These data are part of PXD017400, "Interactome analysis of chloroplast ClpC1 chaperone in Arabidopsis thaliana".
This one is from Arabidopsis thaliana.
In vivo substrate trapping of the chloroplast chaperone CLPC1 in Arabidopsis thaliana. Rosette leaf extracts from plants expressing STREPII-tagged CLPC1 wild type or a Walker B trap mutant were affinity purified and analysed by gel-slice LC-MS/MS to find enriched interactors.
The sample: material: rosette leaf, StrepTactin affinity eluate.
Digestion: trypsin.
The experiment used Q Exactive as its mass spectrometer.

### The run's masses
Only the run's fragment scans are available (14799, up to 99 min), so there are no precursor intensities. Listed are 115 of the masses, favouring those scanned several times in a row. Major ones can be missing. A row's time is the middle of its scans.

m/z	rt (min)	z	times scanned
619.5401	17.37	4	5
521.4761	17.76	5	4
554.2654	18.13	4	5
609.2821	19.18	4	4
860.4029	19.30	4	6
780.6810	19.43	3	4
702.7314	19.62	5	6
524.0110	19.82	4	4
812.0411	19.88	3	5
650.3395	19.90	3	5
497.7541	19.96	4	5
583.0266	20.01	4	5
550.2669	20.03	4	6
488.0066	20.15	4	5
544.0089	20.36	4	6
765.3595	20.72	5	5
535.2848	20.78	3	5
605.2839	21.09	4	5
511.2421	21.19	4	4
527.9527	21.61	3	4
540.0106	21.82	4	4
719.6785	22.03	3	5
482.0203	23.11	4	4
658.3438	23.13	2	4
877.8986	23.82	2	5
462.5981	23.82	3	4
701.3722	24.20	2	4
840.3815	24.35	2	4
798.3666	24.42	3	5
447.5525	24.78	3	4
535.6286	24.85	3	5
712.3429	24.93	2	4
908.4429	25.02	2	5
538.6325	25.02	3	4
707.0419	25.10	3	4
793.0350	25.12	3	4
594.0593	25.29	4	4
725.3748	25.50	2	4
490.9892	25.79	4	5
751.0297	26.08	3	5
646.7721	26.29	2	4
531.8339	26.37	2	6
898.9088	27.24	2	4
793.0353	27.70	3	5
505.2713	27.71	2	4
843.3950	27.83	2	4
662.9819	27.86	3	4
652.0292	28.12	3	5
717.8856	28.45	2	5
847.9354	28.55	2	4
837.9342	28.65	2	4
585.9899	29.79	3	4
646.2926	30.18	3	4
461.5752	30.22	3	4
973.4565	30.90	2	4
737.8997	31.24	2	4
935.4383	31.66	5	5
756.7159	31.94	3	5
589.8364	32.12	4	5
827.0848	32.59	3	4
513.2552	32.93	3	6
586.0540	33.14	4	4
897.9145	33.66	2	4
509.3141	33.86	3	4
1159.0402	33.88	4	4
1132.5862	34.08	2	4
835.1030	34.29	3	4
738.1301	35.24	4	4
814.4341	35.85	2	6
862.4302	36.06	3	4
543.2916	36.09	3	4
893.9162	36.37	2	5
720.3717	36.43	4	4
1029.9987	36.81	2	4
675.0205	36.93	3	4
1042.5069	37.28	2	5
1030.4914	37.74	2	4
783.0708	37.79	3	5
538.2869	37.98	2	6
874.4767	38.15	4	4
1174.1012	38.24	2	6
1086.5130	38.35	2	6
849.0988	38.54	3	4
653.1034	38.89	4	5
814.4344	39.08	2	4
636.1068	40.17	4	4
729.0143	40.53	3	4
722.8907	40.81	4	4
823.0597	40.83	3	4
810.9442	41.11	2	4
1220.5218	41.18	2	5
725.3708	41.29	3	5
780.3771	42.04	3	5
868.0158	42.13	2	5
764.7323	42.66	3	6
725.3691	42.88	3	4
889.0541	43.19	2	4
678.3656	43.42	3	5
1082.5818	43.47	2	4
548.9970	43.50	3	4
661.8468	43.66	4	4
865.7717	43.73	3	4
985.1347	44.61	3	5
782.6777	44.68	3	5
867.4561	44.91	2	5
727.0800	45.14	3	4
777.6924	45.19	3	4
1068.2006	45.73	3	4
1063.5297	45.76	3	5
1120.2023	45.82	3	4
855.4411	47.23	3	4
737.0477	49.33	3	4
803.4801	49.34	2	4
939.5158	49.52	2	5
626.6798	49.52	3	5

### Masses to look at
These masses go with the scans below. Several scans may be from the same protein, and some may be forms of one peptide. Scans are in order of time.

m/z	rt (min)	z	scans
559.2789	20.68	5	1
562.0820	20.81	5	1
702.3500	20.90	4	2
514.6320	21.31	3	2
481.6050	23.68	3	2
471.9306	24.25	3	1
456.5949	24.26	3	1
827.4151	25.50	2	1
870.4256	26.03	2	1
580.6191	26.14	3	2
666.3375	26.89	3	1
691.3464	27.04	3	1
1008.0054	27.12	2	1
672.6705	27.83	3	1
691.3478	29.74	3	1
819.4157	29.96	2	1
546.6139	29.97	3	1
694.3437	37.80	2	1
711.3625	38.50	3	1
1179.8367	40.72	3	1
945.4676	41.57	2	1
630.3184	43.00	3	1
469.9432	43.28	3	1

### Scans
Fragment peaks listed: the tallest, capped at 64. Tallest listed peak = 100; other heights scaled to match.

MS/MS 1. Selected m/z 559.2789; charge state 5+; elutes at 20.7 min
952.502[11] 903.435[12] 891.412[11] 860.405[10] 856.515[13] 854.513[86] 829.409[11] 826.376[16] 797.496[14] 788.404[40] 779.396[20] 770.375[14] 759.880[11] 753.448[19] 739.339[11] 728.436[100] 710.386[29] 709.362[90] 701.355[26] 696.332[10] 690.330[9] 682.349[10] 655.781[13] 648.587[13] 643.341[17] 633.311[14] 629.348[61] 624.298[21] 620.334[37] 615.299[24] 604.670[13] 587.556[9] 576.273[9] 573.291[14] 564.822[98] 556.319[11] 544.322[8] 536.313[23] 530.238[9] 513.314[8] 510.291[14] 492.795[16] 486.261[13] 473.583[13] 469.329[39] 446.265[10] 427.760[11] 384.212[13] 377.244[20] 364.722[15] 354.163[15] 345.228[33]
Peptide matches:
  EIEISRLESC[+57.0215]GTC[+57.0215]EGSGAKPGTKPTK - 90%
Matched peaks: 728.436 = y7, 364.722 = y7²⁺, 856.515 = y8, 492.795 = y10²⁺, 536.313 = y11²⁺, 564.822 = y12²⁺, 629.348 = y13²⁺, 709.362 = y14²⁺, 759.880 = y15²⁺, 788.404 = y16²⁺, 556.319 = y12-NH3²⁺, 620.334 = y13-H2O²⁺, 779.396 = y16-H2O²⁺, 354.163 = b3-H2O, 710.386 = b6-H2O, 952.502 = b8-H2O

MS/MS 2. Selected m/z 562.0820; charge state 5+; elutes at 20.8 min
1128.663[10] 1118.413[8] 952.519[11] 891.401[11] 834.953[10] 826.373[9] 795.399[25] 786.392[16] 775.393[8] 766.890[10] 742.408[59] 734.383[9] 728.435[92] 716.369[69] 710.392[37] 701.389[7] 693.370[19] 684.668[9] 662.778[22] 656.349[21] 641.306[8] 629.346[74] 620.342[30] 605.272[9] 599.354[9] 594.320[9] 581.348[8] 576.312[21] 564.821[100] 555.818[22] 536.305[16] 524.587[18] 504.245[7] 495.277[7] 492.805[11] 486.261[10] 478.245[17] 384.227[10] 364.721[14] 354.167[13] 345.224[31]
Peptide matches:
  EIEISRLESC[+57.0215]GTC[+71.0371]EGSGAKPGTKPTK - 40%
Matched peaks: 728.435 = y7, 364.721 = y7²⁺, 492.805 = y10²⁺, 536.305 = y11²⁺, 564.821 = y12²⁺, 629.346 = y13²⁺, 716.369 = y14²⁺, 766.890 = y15²⁺, 795.399 = y16²⁺, 555.818 = y12-H2O²⁺, 620.342 = y13-H2O²⁺, 786.392 = y16-H2O²⁺, 354.167 = b3-H2O, 710.392 = b6-H2O, 952.519 = b8-H2O, 384.227 = internal KPGT

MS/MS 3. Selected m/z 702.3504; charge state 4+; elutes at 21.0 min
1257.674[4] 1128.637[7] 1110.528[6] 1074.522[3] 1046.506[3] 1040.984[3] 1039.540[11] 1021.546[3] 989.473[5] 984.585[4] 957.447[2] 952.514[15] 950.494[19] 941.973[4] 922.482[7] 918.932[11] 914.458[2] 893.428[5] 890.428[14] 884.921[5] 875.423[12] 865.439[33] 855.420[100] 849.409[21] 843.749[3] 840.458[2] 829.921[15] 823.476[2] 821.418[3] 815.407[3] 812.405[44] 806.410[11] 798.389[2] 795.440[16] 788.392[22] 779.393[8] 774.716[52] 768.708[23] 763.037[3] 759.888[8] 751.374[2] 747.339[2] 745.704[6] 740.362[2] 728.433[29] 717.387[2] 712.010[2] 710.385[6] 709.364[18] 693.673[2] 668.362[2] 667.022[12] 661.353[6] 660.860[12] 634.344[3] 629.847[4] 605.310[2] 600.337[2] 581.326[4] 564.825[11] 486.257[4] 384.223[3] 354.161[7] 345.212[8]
Against scan 1, this peptide measures about 14.01 Da heavier. Recurring here: scan 1's y7, y12²⁺, y14²⁺, y15²⁺ and y16²⁺.
Peptide matches:
  EIEISRLESC[+71.0371]GTC[+57.0215]EGSGAKPGTKPTK - 90%
Matched peaks: 345.212 = y3, 728.433 = y7, 984.585 = y10, 1128.637 = y12, 564.825 = y12²⁺, 1257.674 = y13, 709.364 = y14²⁺, 759.888 = y15²⁺, 788.392 = y16²⁺, 875.423 = y17²⁺, 918.932 = y18²⁺, 693.673 = y20³⁺, 745.704 = y21³⁺, 774.716 = y22³⁺, 812.405 = y23³⁺, 855.420 = y24³⁺, 751.374 = y15-NH3²⁺, 779.393 = y16-H2O²⁺, 354.161 = b3-H2O, 710.385 = b6-H2O, 823.476 = b7-H2O, 952.514 = b8-H2O, 1039.540 = b9-H2O, 384.223 = internal KPGT

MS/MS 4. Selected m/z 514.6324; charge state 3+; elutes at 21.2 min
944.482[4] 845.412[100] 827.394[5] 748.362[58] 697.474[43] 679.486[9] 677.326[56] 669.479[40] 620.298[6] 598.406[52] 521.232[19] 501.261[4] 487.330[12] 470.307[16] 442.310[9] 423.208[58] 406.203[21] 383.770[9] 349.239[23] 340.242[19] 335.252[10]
Peptide matches:
  RISLKVPAGVDSGSR - 99%
Matched peaks: 406.203 = y4, 521.232 = y5, 620.298 = y6, 677.326 = y7, 748.362 = y8, 845.412 = y9, 423.208 = y9²⁺, 944.482 = y10, 470.307 = b4, 598.406 = b5, 697.474 = b6, 349.239 = b6²⁺, 827.394 = y9-H2O, 669.479 = a6

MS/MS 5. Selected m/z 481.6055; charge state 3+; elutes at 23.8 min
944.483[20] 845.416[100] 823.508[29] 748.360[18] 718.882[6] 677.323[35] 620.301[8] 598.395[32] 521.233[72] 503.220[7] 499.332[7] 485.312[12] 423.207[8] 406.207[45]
Peptide matches:
  [+57.0215]-ISLKVPAGVDSGSR - 45%
  ISLK[+57.0215]VPAGVDSGSR - 25%
Localization is not certain.
Matched peaks for the first candidate: 406.207 = y4, 521.233 = y5, 620.301 = y6, 677.323 = y7, 748.360 = y8, 845.416 = y9, 423.207 = y9²⁺, 944.483 = y10, 598.395 = b5, 823.508 = b8, 503.220 = y5-H2O

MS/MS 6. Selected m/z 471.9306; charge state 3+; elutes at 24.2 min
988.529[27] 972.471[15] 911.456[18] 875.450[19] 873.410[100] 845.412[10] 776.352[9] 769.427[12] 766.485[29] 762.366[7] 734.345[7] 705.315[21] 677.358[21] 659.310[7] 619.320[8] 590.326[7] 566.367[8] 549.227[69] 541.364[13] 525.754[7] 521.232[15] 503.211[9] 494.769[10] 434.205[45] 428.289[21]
Peptide matches:
  ISLKVPAGVDS[+27.9949]GSR - 45%
  ISLKVPAGVDSGS[+27.9949]R - 45%
Localization is not certain.
Matched peaks for the first candidate: 434.205 = y4, 549.227 = y5, 705.315 = y7, 776.352 = y8, 873.410 = y9, 972.471 = y10, 541.364 = b5, 766.485 = b8, 428.289 = internal SLKV

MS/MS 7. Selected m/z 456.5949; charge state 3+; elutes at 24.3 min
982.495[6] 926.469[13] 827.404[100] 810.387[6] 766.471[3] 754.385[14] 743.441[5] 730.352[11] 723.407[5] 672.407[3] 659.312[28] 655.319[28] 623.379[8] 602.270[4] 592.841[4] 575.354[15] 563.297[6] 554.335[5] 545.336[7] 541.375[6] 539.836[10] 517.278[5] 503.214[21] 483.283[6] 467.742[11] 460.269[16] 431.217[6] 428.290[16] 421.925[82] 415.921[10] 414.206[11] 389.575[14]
Peptide matches:
  ISLKVPAGVD[-18.0106]SGSR - 25%
  ISLKVPAGVDSGS[-18.0106]R - 5%
  ISLKVPAGVDS[-18.0106]GSR - 5%
Localization is not certain.
Matched peaks for the first candidate: 503.214 = y5, 659.312 = y7, 730.352 = y8, 827.404 = y9, 414.206 = y9²⁺, 926.469 = y10, 541.375 = b5, 766.471 = b8, 810.387 = y9-NH3, 428.290 = internal SLKV

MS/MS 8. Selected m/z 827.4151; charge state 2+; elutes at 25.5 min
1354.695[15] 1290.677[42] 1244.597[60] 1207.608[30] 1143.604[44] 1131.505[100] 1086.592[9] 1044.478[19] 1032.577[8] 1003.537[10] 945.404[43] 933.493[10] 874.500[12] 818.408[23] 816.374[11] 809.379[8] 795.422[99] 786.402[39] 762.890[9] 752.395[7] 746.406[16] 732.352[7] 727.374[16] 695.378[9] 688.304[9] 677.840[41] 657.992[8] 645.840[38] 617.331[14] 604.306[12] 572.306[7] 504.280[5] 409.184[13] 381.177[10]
Peptide matches:
  EAVFGM[+15.9949]EKEIEISR - 99%
Matched peaks: 504.280 = y4, 746.406 = y6, 874.500 = y7, 1003.537 = y8, 1207.608 = y10, 604.306 = y10²⁺, 677.840 = y11²⁺, 727.374 = y12²⁺, 762.890 = y13²⁺, 1143.604 = y10-CH4SO, 572.306 = y10-CH4SO²⁺, 1290.677 = y11-CH4SO, 645.840 = y11-CH4SO²⁺, 695.378 = y12-CH4SO²⁺, 818.408 = precursor-H2O²⁺

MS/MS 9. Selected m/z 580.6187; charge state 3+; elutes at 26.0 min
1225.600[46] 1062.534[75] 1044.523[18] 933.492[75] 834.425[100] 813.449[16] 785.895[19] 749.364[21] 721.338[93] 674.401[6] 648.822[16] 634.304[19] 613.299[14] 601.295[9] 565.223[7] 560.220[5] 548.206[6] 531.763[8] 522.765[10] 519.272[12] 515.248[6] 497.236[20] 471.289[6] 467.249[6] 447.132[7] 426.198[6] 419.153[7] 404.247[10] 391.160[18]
Peptide matches:
  EISNAYEVLSDDEKK - 99%
Matched peaks: 404.247 = y3, 519.272 = y4, 634.304 = y5, 721.338 = y6, 834.425 = y7, 933.492 = y8, 467.249 = y8²⁺, 1062.534 = y9, 1225.600 = y10, 613.299 = y10²⁺, 648.822 = y11²⁺, 749.364 = y13²⁺, 515.248 = b5, 1044.523 = y9-H2O, 522.765 = y9-H2O²⁺, 426.198 = b4-H2O, 497.236 = b5-H2O

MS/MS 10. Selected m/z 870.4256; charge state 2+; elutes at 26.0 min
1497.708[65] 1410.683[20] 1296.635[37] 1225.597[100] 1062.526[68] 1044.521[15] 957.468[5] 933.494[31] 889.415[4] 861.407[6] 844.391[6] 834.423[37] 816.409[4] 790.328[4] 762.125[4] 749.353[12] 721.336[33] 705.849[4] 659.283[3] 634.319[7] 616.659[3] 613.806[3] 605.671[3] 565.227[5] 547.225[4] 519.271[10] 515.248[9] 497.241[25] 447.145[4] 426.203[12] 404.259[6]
Same neutral mass as scan 9, in a different charge state and at about the same time. Recurring here: scan 9's b5, y4, y6, y7, y8, y9, y10 and y13²⁺.
Peptide matches:
  EISNAYEVLSDDEKK - 99%
Matched peaks: 519.271 = y4, 721.336 = y6, 834.423 = y7, 933.494 = y8, 1062.526 = y9, 1225.597 = y10, 1296.635 = y11, 1410.683 = y12, 705.849 = y12²⁺, 1497.708 = y13, 749.353 = y13²⁺, 515.248 = b5, 816.409 = y7-H2O, 1044.521 = y9-H2O, 426.203 = b4-H2O, 497.241 = b5-H2O, 790.328 = b7-NH3, 861.407 = precursor-H2O²⁺

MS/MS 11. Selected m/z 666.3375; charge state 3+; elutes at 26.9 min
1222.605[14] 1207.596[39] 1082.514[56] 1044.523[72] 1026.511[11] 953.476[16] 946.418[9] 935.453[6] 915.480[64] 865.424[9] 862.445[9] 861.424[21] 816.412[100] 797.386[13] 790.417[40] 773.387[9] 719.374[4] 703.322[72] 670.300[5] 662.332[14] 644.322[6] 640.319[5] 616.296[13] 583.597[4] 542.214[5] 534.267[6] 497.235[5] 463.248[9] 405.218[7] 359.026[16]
Peptide matches:
  FKEISNAYEVLSD[-18.0106]DEKK - 35%
  FKEISNAYEVLSDD[-18.0106]EKK - 35%
  FKEISNAYEVLSDDE[-18.0106]KK - 10%
Localization is not certain.
Matched peaks for the first candidate: 616.296 = y5, 703.322 = y6, 816.412 = y7, 915.480 = y8, 1044.523 = y9, 1207.596 = y10, 861.424 = y15²⁺, 405.218 = b3, 719.374 = b6, 790.417 = b7, 953.476 = b8, 1082.514 = b9, 797.386 = b14²⁺, 1026.511 = y9-H2O, 773.387 = b7-NH3, 935.453 = b8-H2O

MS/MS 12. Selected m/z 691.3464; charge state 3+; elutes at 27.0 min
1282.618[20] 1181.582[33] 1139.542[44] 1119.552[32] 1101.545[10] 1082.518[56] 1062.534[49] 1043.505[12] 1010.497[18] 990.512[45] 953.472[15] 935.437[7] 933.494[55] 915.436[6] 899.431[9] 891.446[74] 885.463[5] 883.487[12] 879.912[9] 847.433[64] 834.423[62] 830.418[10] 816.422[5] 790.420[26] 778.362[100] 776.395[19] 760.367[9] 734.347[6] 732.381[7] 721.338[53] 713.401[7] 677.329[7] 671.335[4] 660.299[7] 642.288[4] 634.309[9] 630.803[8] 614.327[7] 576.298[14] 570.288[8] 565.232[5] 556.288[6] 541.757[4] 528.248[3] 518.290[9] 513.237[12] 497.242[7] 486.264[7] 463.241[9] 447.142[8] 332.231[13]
Peptide matches:
  FKEISNAYEVLSDDEK[+57.0215]K - 65%
  FKEISNAYEVLSDDEKK[+57.0215] - 5%
Localization is not certain.
Matched peaks for the first candidate: 332.231 = y2, 576.298 = y4, 778.362 = y6, 891.446 = y7, 990.512 = y8, 1119.552 = y9, 1282.618 = y10, 677.329 = y11²⁺, 734.347 = y12²⁺, 834.423 = y14²⁺, 518.290 = b4, 790.420 = b7, 953.472 = b8, 1082.518 = b9, 541.757 = b9²⁺, 1181.582 = b10, 1101.545 = y9-H2O

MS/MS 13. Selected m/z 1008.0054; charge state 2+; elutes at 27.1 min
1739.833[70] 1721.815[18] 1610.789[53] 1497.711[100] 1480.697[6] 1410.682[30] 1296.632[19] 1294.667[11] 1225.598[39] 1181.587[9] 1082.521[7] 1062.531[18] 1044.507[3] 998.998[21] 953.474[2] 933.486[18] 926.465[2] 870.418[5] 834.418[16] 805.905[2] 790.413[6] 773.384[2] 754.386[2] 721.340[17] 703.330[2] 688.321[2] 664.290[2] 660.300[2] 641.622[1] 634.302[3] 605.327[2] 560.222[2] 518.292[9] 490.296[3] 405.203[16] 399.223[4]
Against scan 10, this peptide measures about 275.16 Da heavier. Recurring here: scan 10's y6, y7, y8, y9, y10, y11, y12 and y13. Shifted by that mass: scan 10's b5 to 790.413 (b7 here).
Peptide matches:
  FKEISNAYEVLSDDEKK - 99%
Matched peaks: 634.302 = y5, 721.340 = y6, 834.418 = y7, 933.486 = y8, 1062.531 = y9, 1225.598 = y10, 1296.632 = y11, 1410.682 = y12, 1497.711 = y13, 1610.789 = y14, 805.905 = y14²⁺, 1739.833 = y15, 870.418 = y15²⁺, 518.292 = b4, 605.327 = b5, 790.413 = b7, 953.474 = b8, 1082.521 = b9, 1181.587 = b10, 1294.667 = b11, 703.330 = y6-H2O, 1044.507 = y9-H2O, 1480.697 = y13-NH3, 1721.815 = y15-H2O, 773.384 = b7-NH3, 998.998 = precursor-H2O²⁺

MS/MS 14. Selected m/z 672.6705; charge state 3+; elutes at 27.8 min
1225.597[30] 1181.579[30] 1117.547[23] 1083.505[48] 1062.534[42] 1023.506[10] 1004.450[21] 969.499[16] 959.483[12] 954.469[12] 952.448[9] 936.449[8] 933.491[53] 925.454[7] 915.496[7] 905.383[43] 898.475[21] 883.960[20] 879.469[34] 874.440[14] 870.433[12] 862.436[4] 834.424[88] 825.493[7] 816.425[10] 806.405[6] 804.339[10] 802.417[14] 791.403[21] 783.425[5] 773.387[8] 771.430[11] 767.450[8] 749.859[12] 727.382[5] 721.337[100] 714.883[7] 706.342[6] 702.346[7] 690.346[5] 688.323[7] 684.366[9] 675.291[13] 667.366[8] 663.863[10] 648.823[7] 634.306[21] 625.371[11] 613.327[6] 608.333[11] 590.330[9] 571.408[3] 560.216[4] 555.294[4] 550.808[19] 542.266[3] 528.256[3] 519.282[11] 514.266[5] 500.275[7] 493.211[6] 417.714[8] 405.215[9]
Against scan 13, the neutral mass is about 0.99 Da heavier. Shared peaks include scan 13's y5, y6, y7, y8, y9 and y10. Shifted by that mass, divided by the ion's charge: that scan's b7 to 791.403, b8 to 954.469, b9 to 1083.505, y14²⁺ to 806.405.
Peptide matches:
  FKEISN[+0.9840]AYEVLSDDEKK - 98%
Matched peaks: 519.282 = y4, 634.306 = y5, 721.337 = y6, 834.424 = y7, 417.714 = y7²⁺, 933.491 = y8, 1062.534 = y9, 1225.597 = y10, 648.823 = y11²⁺, 706.342 = y12²⁺, 749.859 = y13²⁺, 806.405 = y14²⁺, 405.215 = b3, 791.403 = b7, 954.469 = b8, 1083.505 = b9, 816.425 = y7-H2O, 915.496 = y8-H2O, 702.346 = b6-H2O, 773.387 = b7-H2O, 936.449 = b8-H2O

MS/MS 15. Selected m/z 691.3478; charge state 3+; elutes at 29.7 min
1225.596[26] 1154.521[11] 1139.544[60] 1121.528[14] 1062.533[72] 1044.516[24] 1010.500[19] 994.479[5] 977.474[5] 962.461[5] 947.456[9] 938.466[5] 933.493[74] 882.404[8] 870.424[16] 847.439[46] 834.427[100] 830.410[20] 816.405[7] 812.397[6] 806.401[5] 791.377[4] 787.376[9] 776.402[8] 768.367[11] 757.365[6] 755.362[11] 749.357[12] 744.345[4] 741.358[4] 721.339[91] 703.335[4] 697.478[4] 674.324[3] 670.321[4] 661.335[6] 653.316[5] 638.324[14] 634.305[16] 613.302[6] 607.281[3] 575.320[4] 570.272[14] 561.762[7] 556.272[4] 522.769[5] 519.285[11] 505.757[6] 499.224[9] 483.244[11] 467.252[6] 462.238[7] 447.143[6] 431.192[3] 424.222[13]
Against scan 13, this peptide measures about 57.03 Da heavier. Recurring here: that scan's y5, y6, y7, y8, y9, y10 and y15²⁺. Shifted by that mass: that scan's b4 to 575.320, b7 to 847.439, b8 to 1010.500, b9 to 1139.544.
Peptide matches:
  FK[+57.0215]EISNAYEVLSDDEKK - 55%
  [+57.0215]-FKEISNAYEVLSDDEKK - 15%
Localization is not certain.
Matched peaks for the first candidate: 519.285 = y4, 634.305 = y5, 721.339 = y6, 834.427 = y7, 933.493 = y8, 467.252 = y8²⁺, 1062.533 = y9, 1225.596 = y10, 613.302 = y10²⁺, 749.357 = y13²⁺, 870.424 = y15²⁺, 462.238 = b3, 575.320 = b4, 776.402 = b6, 847.439 = b7, 424.222 = b7²⁺, 1010.500 = b8, 505.757 = b8²⁺, 1139.544 = b9, 570.272 = b9²⁺, 703.335 = y6-H2O, 816.405 = y7-H2O, 1044.516 = y9-H2O, 522.769 = y9-H2O²⁺, 830.410 = b7-NH3, 1121.528 = b9-H2O, 561.762 = b9-NH3²⁺, 768.367 = b13-H2O²⁺

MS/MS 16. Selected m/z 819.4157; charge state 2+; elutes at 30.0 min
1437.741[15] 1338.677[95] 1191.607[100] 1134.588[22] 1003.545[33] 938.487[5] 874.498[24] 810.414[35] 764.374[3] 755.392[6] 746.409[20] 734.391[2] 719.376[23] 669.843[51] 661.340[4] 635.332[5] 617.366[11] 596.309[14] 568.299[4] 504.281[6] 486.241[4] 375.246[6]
Compared with scan 8, the neutral mass is about 16.00 Da lighter. Recurring here: that scan's y4, y6, y7 and y8. Moved by the same mass, divided by the ion's charge: scan 8's y10 to 1191.607, y10²⁺ to 596.309, y11²⁺ to 669.843, y12²⁺ to 719.376.
Peptide matches:
  EAVFGMEKEIEISR - 99%
Matched peaks: 504.281 = y4, 617.366 = y5, 746.409 = y6, 874.498 = y7, 1003.545 = y8, 1134.588 = y9, 1191.607 = y10, 596.309 = y10²⁺, 1338.677 = y11, 669.843 = y11²⁺, 1437.741 = y12, 719.376 = y12²⁺, 486.241 = b5-H2O, 810.414 = precursor-H2O²⁺

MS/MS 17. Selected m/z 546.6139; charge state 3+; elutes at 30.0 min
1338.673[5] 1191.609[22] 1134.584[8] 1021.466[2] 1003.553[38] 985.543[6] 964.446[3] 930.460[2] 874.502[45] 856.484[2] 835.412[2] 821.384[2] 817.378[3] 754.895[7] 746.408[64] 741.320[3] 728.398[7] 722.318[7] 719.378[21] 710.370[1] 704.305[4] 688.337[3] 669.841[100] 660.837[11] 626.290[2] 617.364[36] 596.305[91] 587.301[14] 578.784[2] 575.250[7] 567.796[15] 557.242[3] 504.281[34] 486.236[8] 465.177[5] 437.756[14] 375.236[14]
The same neutral mass as scan 16, in a different charge state and at about the same time. The peaks in common include scan 16's y7, y8, y9, y10, y10²⁺, y11, y11²⁺ and y12²⁺.
Peptide matches:
  EAVFGMEKEIEISR - 99%
Matched peaks: 375.236 = y3, 504.281 = y4, 617.364 = y5, 746.408 = y6, 874.502 = y7, 437.756 = y7²⁺, 1003.553 = y8, 1134.584 = y9, 567.796 = y9²⁺, 1191.609 = y10, 596.305 = y10²⁺, 1338.673 = y11, 669.841 = y11²⁺, 719.378 = y12²⁺, 754.895 = y13²⁺, 1021.466 = b9, 728.398 = y6-H2O, 856.484 = y7-H2O, 985.543 = y8-H2O, 587.301 = y10-H2O²⁺, 660.837 = y11-H2O²⁺, 710.370 = y12-H2O²⁺, 486.236 = b5-H2O

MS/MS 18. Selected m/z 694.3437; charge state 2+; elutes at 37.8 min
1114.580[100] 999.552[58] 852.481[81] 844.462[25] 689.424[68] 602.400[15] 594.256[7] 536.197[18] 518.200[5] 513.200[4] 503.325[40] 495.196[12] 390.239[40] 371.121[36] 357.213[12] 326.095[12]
Peptide matches:
  ADADYYSVLGVSK - 90%
Matched peaks: 390.239 = y4, 503.325 = y5, 602.400 = y6, 689.424 = y7, 852.481 = y8, 536.197 = b5, 518.200 = b5-H2O, 357.213 = internal SVLG, 513.200 = internal ADYY

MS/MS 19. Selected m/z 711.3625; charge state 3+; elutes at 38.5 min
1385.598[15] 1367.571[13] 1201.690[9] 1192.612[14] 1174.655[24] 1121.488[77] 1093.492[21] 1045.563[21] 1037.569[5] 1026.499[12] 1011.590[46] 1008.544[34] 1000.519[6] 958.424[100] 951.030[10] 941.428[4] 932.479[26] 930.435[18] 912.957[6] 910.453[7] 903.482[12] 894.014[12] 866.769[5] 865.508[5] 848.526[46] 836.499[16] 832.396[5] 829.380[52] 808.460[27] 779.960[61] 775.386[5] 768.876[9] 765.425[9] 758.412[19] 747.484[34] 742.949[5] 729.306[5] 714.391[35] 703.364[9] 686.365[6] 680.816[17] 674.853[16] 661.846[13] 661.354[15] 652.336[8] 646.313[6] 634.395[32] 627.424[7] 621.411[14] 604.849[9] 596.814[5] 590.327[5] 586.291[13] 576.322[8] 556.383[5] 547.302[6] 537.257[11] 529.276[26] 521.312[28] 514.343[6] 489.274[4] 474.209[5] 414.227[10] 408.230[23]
Peptide matches:
  SRAVDGQDEYYTLILNFK - 99%
Matched peaks: 408.230 = y3, 521.312 = y4, 634.395 = y5, 747.484 = y6, 848.526 = y7, 1011.590 = y8, 1174.655 = y9, 529.276 = b5, 586.291 = b6, 829.380 = b8, 958.424 = b9, 1121.488 = b10, 1385.598 = b12, 930.435 = a9, 1093.492 = a10

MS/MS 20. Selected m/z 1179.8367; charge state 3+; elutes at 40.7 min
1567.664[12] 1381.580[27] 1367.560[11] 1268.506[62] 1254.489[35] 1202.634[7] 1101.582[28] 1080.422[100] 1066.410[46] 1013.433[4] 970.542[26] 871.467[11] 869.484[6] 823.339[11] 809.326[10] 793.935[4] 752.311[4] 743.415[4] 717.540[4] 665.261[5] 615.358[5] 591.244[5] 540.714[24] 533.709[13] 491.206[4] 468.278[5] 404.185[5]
Peptide matches:
  TPLGVFQQVM[+15.9949]TC[+57.0215]SSC[+57.0215]NGTGEISTPC[+57.0215]GTC[+57.0215]SGDGR - 90%
Matched peaks: 404.185 = y4, 752.311 = y7, 809.326 = y8, 1066.410 = y10, 533.709 = y10²⁺, 1254.489 = y12, 1367.560 = y13, 1080.422 = y21²⁺, 468.278 = b5, 615.358 = b6, 743.415 = b7, 871.467 = b8, 970.542 = b9

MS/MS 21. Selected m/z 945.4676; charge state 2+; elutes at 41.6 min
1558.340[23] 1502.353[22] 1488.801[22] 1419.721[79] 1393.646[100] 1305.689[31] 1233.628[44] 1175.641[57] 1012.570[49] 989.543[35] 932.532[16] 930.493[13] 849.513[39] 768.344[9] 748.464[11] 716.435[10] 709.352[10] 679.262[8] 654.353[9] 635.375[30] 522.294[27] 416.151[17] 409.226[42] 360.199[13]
Peptide matches:
  AVDGQDEYYTLILN[+0.9840]FK - 85%
Matched peaks: 522.294 = y4, 635.375 = y5, 748.464 = y6, 849.513 = y7, 1012.570 = y8, 1175.641 = y9, 1419.721 = y11

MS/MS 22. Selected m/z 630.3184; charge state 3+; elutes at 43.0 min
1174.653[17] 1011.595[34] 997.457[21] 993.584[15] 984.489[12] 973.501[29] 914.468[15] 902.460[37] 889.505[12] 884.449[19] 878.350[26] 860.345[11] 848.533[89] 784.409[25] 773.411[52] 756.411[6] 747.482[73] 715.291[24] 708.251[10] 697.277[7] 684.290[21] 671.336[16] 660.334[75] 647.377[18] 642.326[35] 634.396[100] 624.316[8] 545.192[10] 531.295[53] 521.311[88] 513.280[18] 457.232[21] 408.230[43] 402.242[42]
Relative to scan 21, this peptide measures about 0.99 Da lighter. Moved by the same mass: scan 21's y4 to 521.311, y5 to 634.396, y6 to 747.482, y7 to 848.533, y8 to 1011.595.
Peptide matches:
  AVDGQDEYYTLILNFK - 90%
Matched peaks: 408.230 = y3, 521.311 = y4, 634.396 = y5, 747.482 = y6, 848.533 = y7, 1011.595 = y8, 1174.653 = y9, 715.291 = b7, 878.350 = b8, 993.584 = y8-H2O, 697.277 = b7-H2O, 860.345 = b8-H2O, 624.316 = precursor-H2O³⁺

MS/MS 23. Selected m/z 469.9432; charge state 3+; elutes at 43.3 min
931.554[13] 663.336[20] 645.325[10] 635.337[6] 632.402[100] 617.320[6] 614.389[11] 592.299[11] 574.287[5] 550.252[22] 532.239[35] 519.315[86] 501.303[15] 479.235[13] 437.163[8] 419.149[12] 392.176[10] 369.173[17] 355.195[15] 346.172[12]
Peptide matches:
  ISYIDAILGTTLK - 90%
Matched peaks: 519.315 = y5, 632.402 = y6, 931.554 = y9, 592.299 = b5, 663.336 = b6, 501.303 = y5-H2O, 614.389 = y6-H2O, 574.287 = b5-H2O, 645.325 = b6-H2O

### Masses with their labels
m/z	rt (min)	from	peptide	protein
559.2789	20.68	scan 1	EIEISRLESC[+57.0215]GTC[+57.0215]EGSGAKPGTKPTK	DJA6
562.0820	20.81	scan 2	EIEISRLESC[+57.0215]GTC[+71.0371]EGSGAKPGTKPTK (only a guess)	DJA6, if the peptide is right
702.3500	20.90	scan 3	EIEISRLESC[+71.0371]GTC[+57.0215]EGSGAKPGTKPTK	DJA6
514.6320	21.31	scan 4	RISLKVPAGVDSGSR	DJA6
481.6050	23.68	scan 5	[+57.0215]-ISLKVPAGVDSGSR (only a guess)	DJA6, if the peptide is right
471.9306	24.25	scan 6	ISLKVPAGVDS[+27.9949]GSR (site uncertain)	DJA6
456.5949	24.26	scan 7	ISLKVPAGVD[-18.0106]SGSR (only a guess)	DJA6, if the peptide is right
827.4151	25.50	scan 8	EAVFGM[+15.9949]EKEIEISR	DJA6
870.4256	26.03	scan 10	EISNAYEVLSDDEKK	DJA6
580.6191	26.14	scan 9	EISNAYEVLSDDEKK	DJA6
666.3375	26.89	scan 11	FKEISNAYEVLSD[-18.0106]DEKK (site uncertain)	DJA6
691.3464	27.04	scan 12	FKEISNAYEVLSDDEK[+57.0215]K (uncertain)	DJA6, if the peptide is right
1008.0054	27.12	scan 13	FKEISNAYEVLSDDEKK	DJA6
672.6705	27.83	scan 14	FKEISN[+0.9840]AYEVLSDDEKK	DJA6
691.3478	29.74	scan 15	FK[+57.0215]EISNAYEVLSDDEKK (uncertain)	DJA6, if the peptide is right
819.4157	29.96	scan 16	EAVFGMEKEIEISR	DJA6
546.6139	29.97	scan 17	EAVFGMEKEIEISR	DJA6
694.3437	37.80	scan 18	ADADYYSVLGVSK	DJA6
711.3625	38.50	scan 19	SRAVDGQDEYYTLILNFK	DJA6
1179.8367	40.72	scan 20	TPLGVFQQVM[+15.9949]TC[+57.0215]SSC[+57.0215]NGTGEISTPC[+57.0215]GTC[+57.0215]SGDGR	DJA6
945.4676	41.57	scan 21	AVDGQDEYYTLILN[+0.9840]FK	DJA6
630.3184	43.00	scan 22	AVDGQDEYYTLILNFK	DJA6
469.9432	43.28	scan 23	ISYIDAILGTTLK	DJA6

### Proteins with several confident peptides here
- Scans 1, 3, 4, 6, 8, 9, 10, 11, 13, 14, 16, 17, 18, 19, 20, 21, 22 and 23: 11 peptides of Chaperone protein dnaJ A6, chloroplastic (DJA6, Q9SJZ7). These scans cover residues 83-95, 127-143, 189-240, 256-288, 294-308 and 352-364 of its 442 residues. Scans 2, 5, 7, 12 and 15 may belong here too.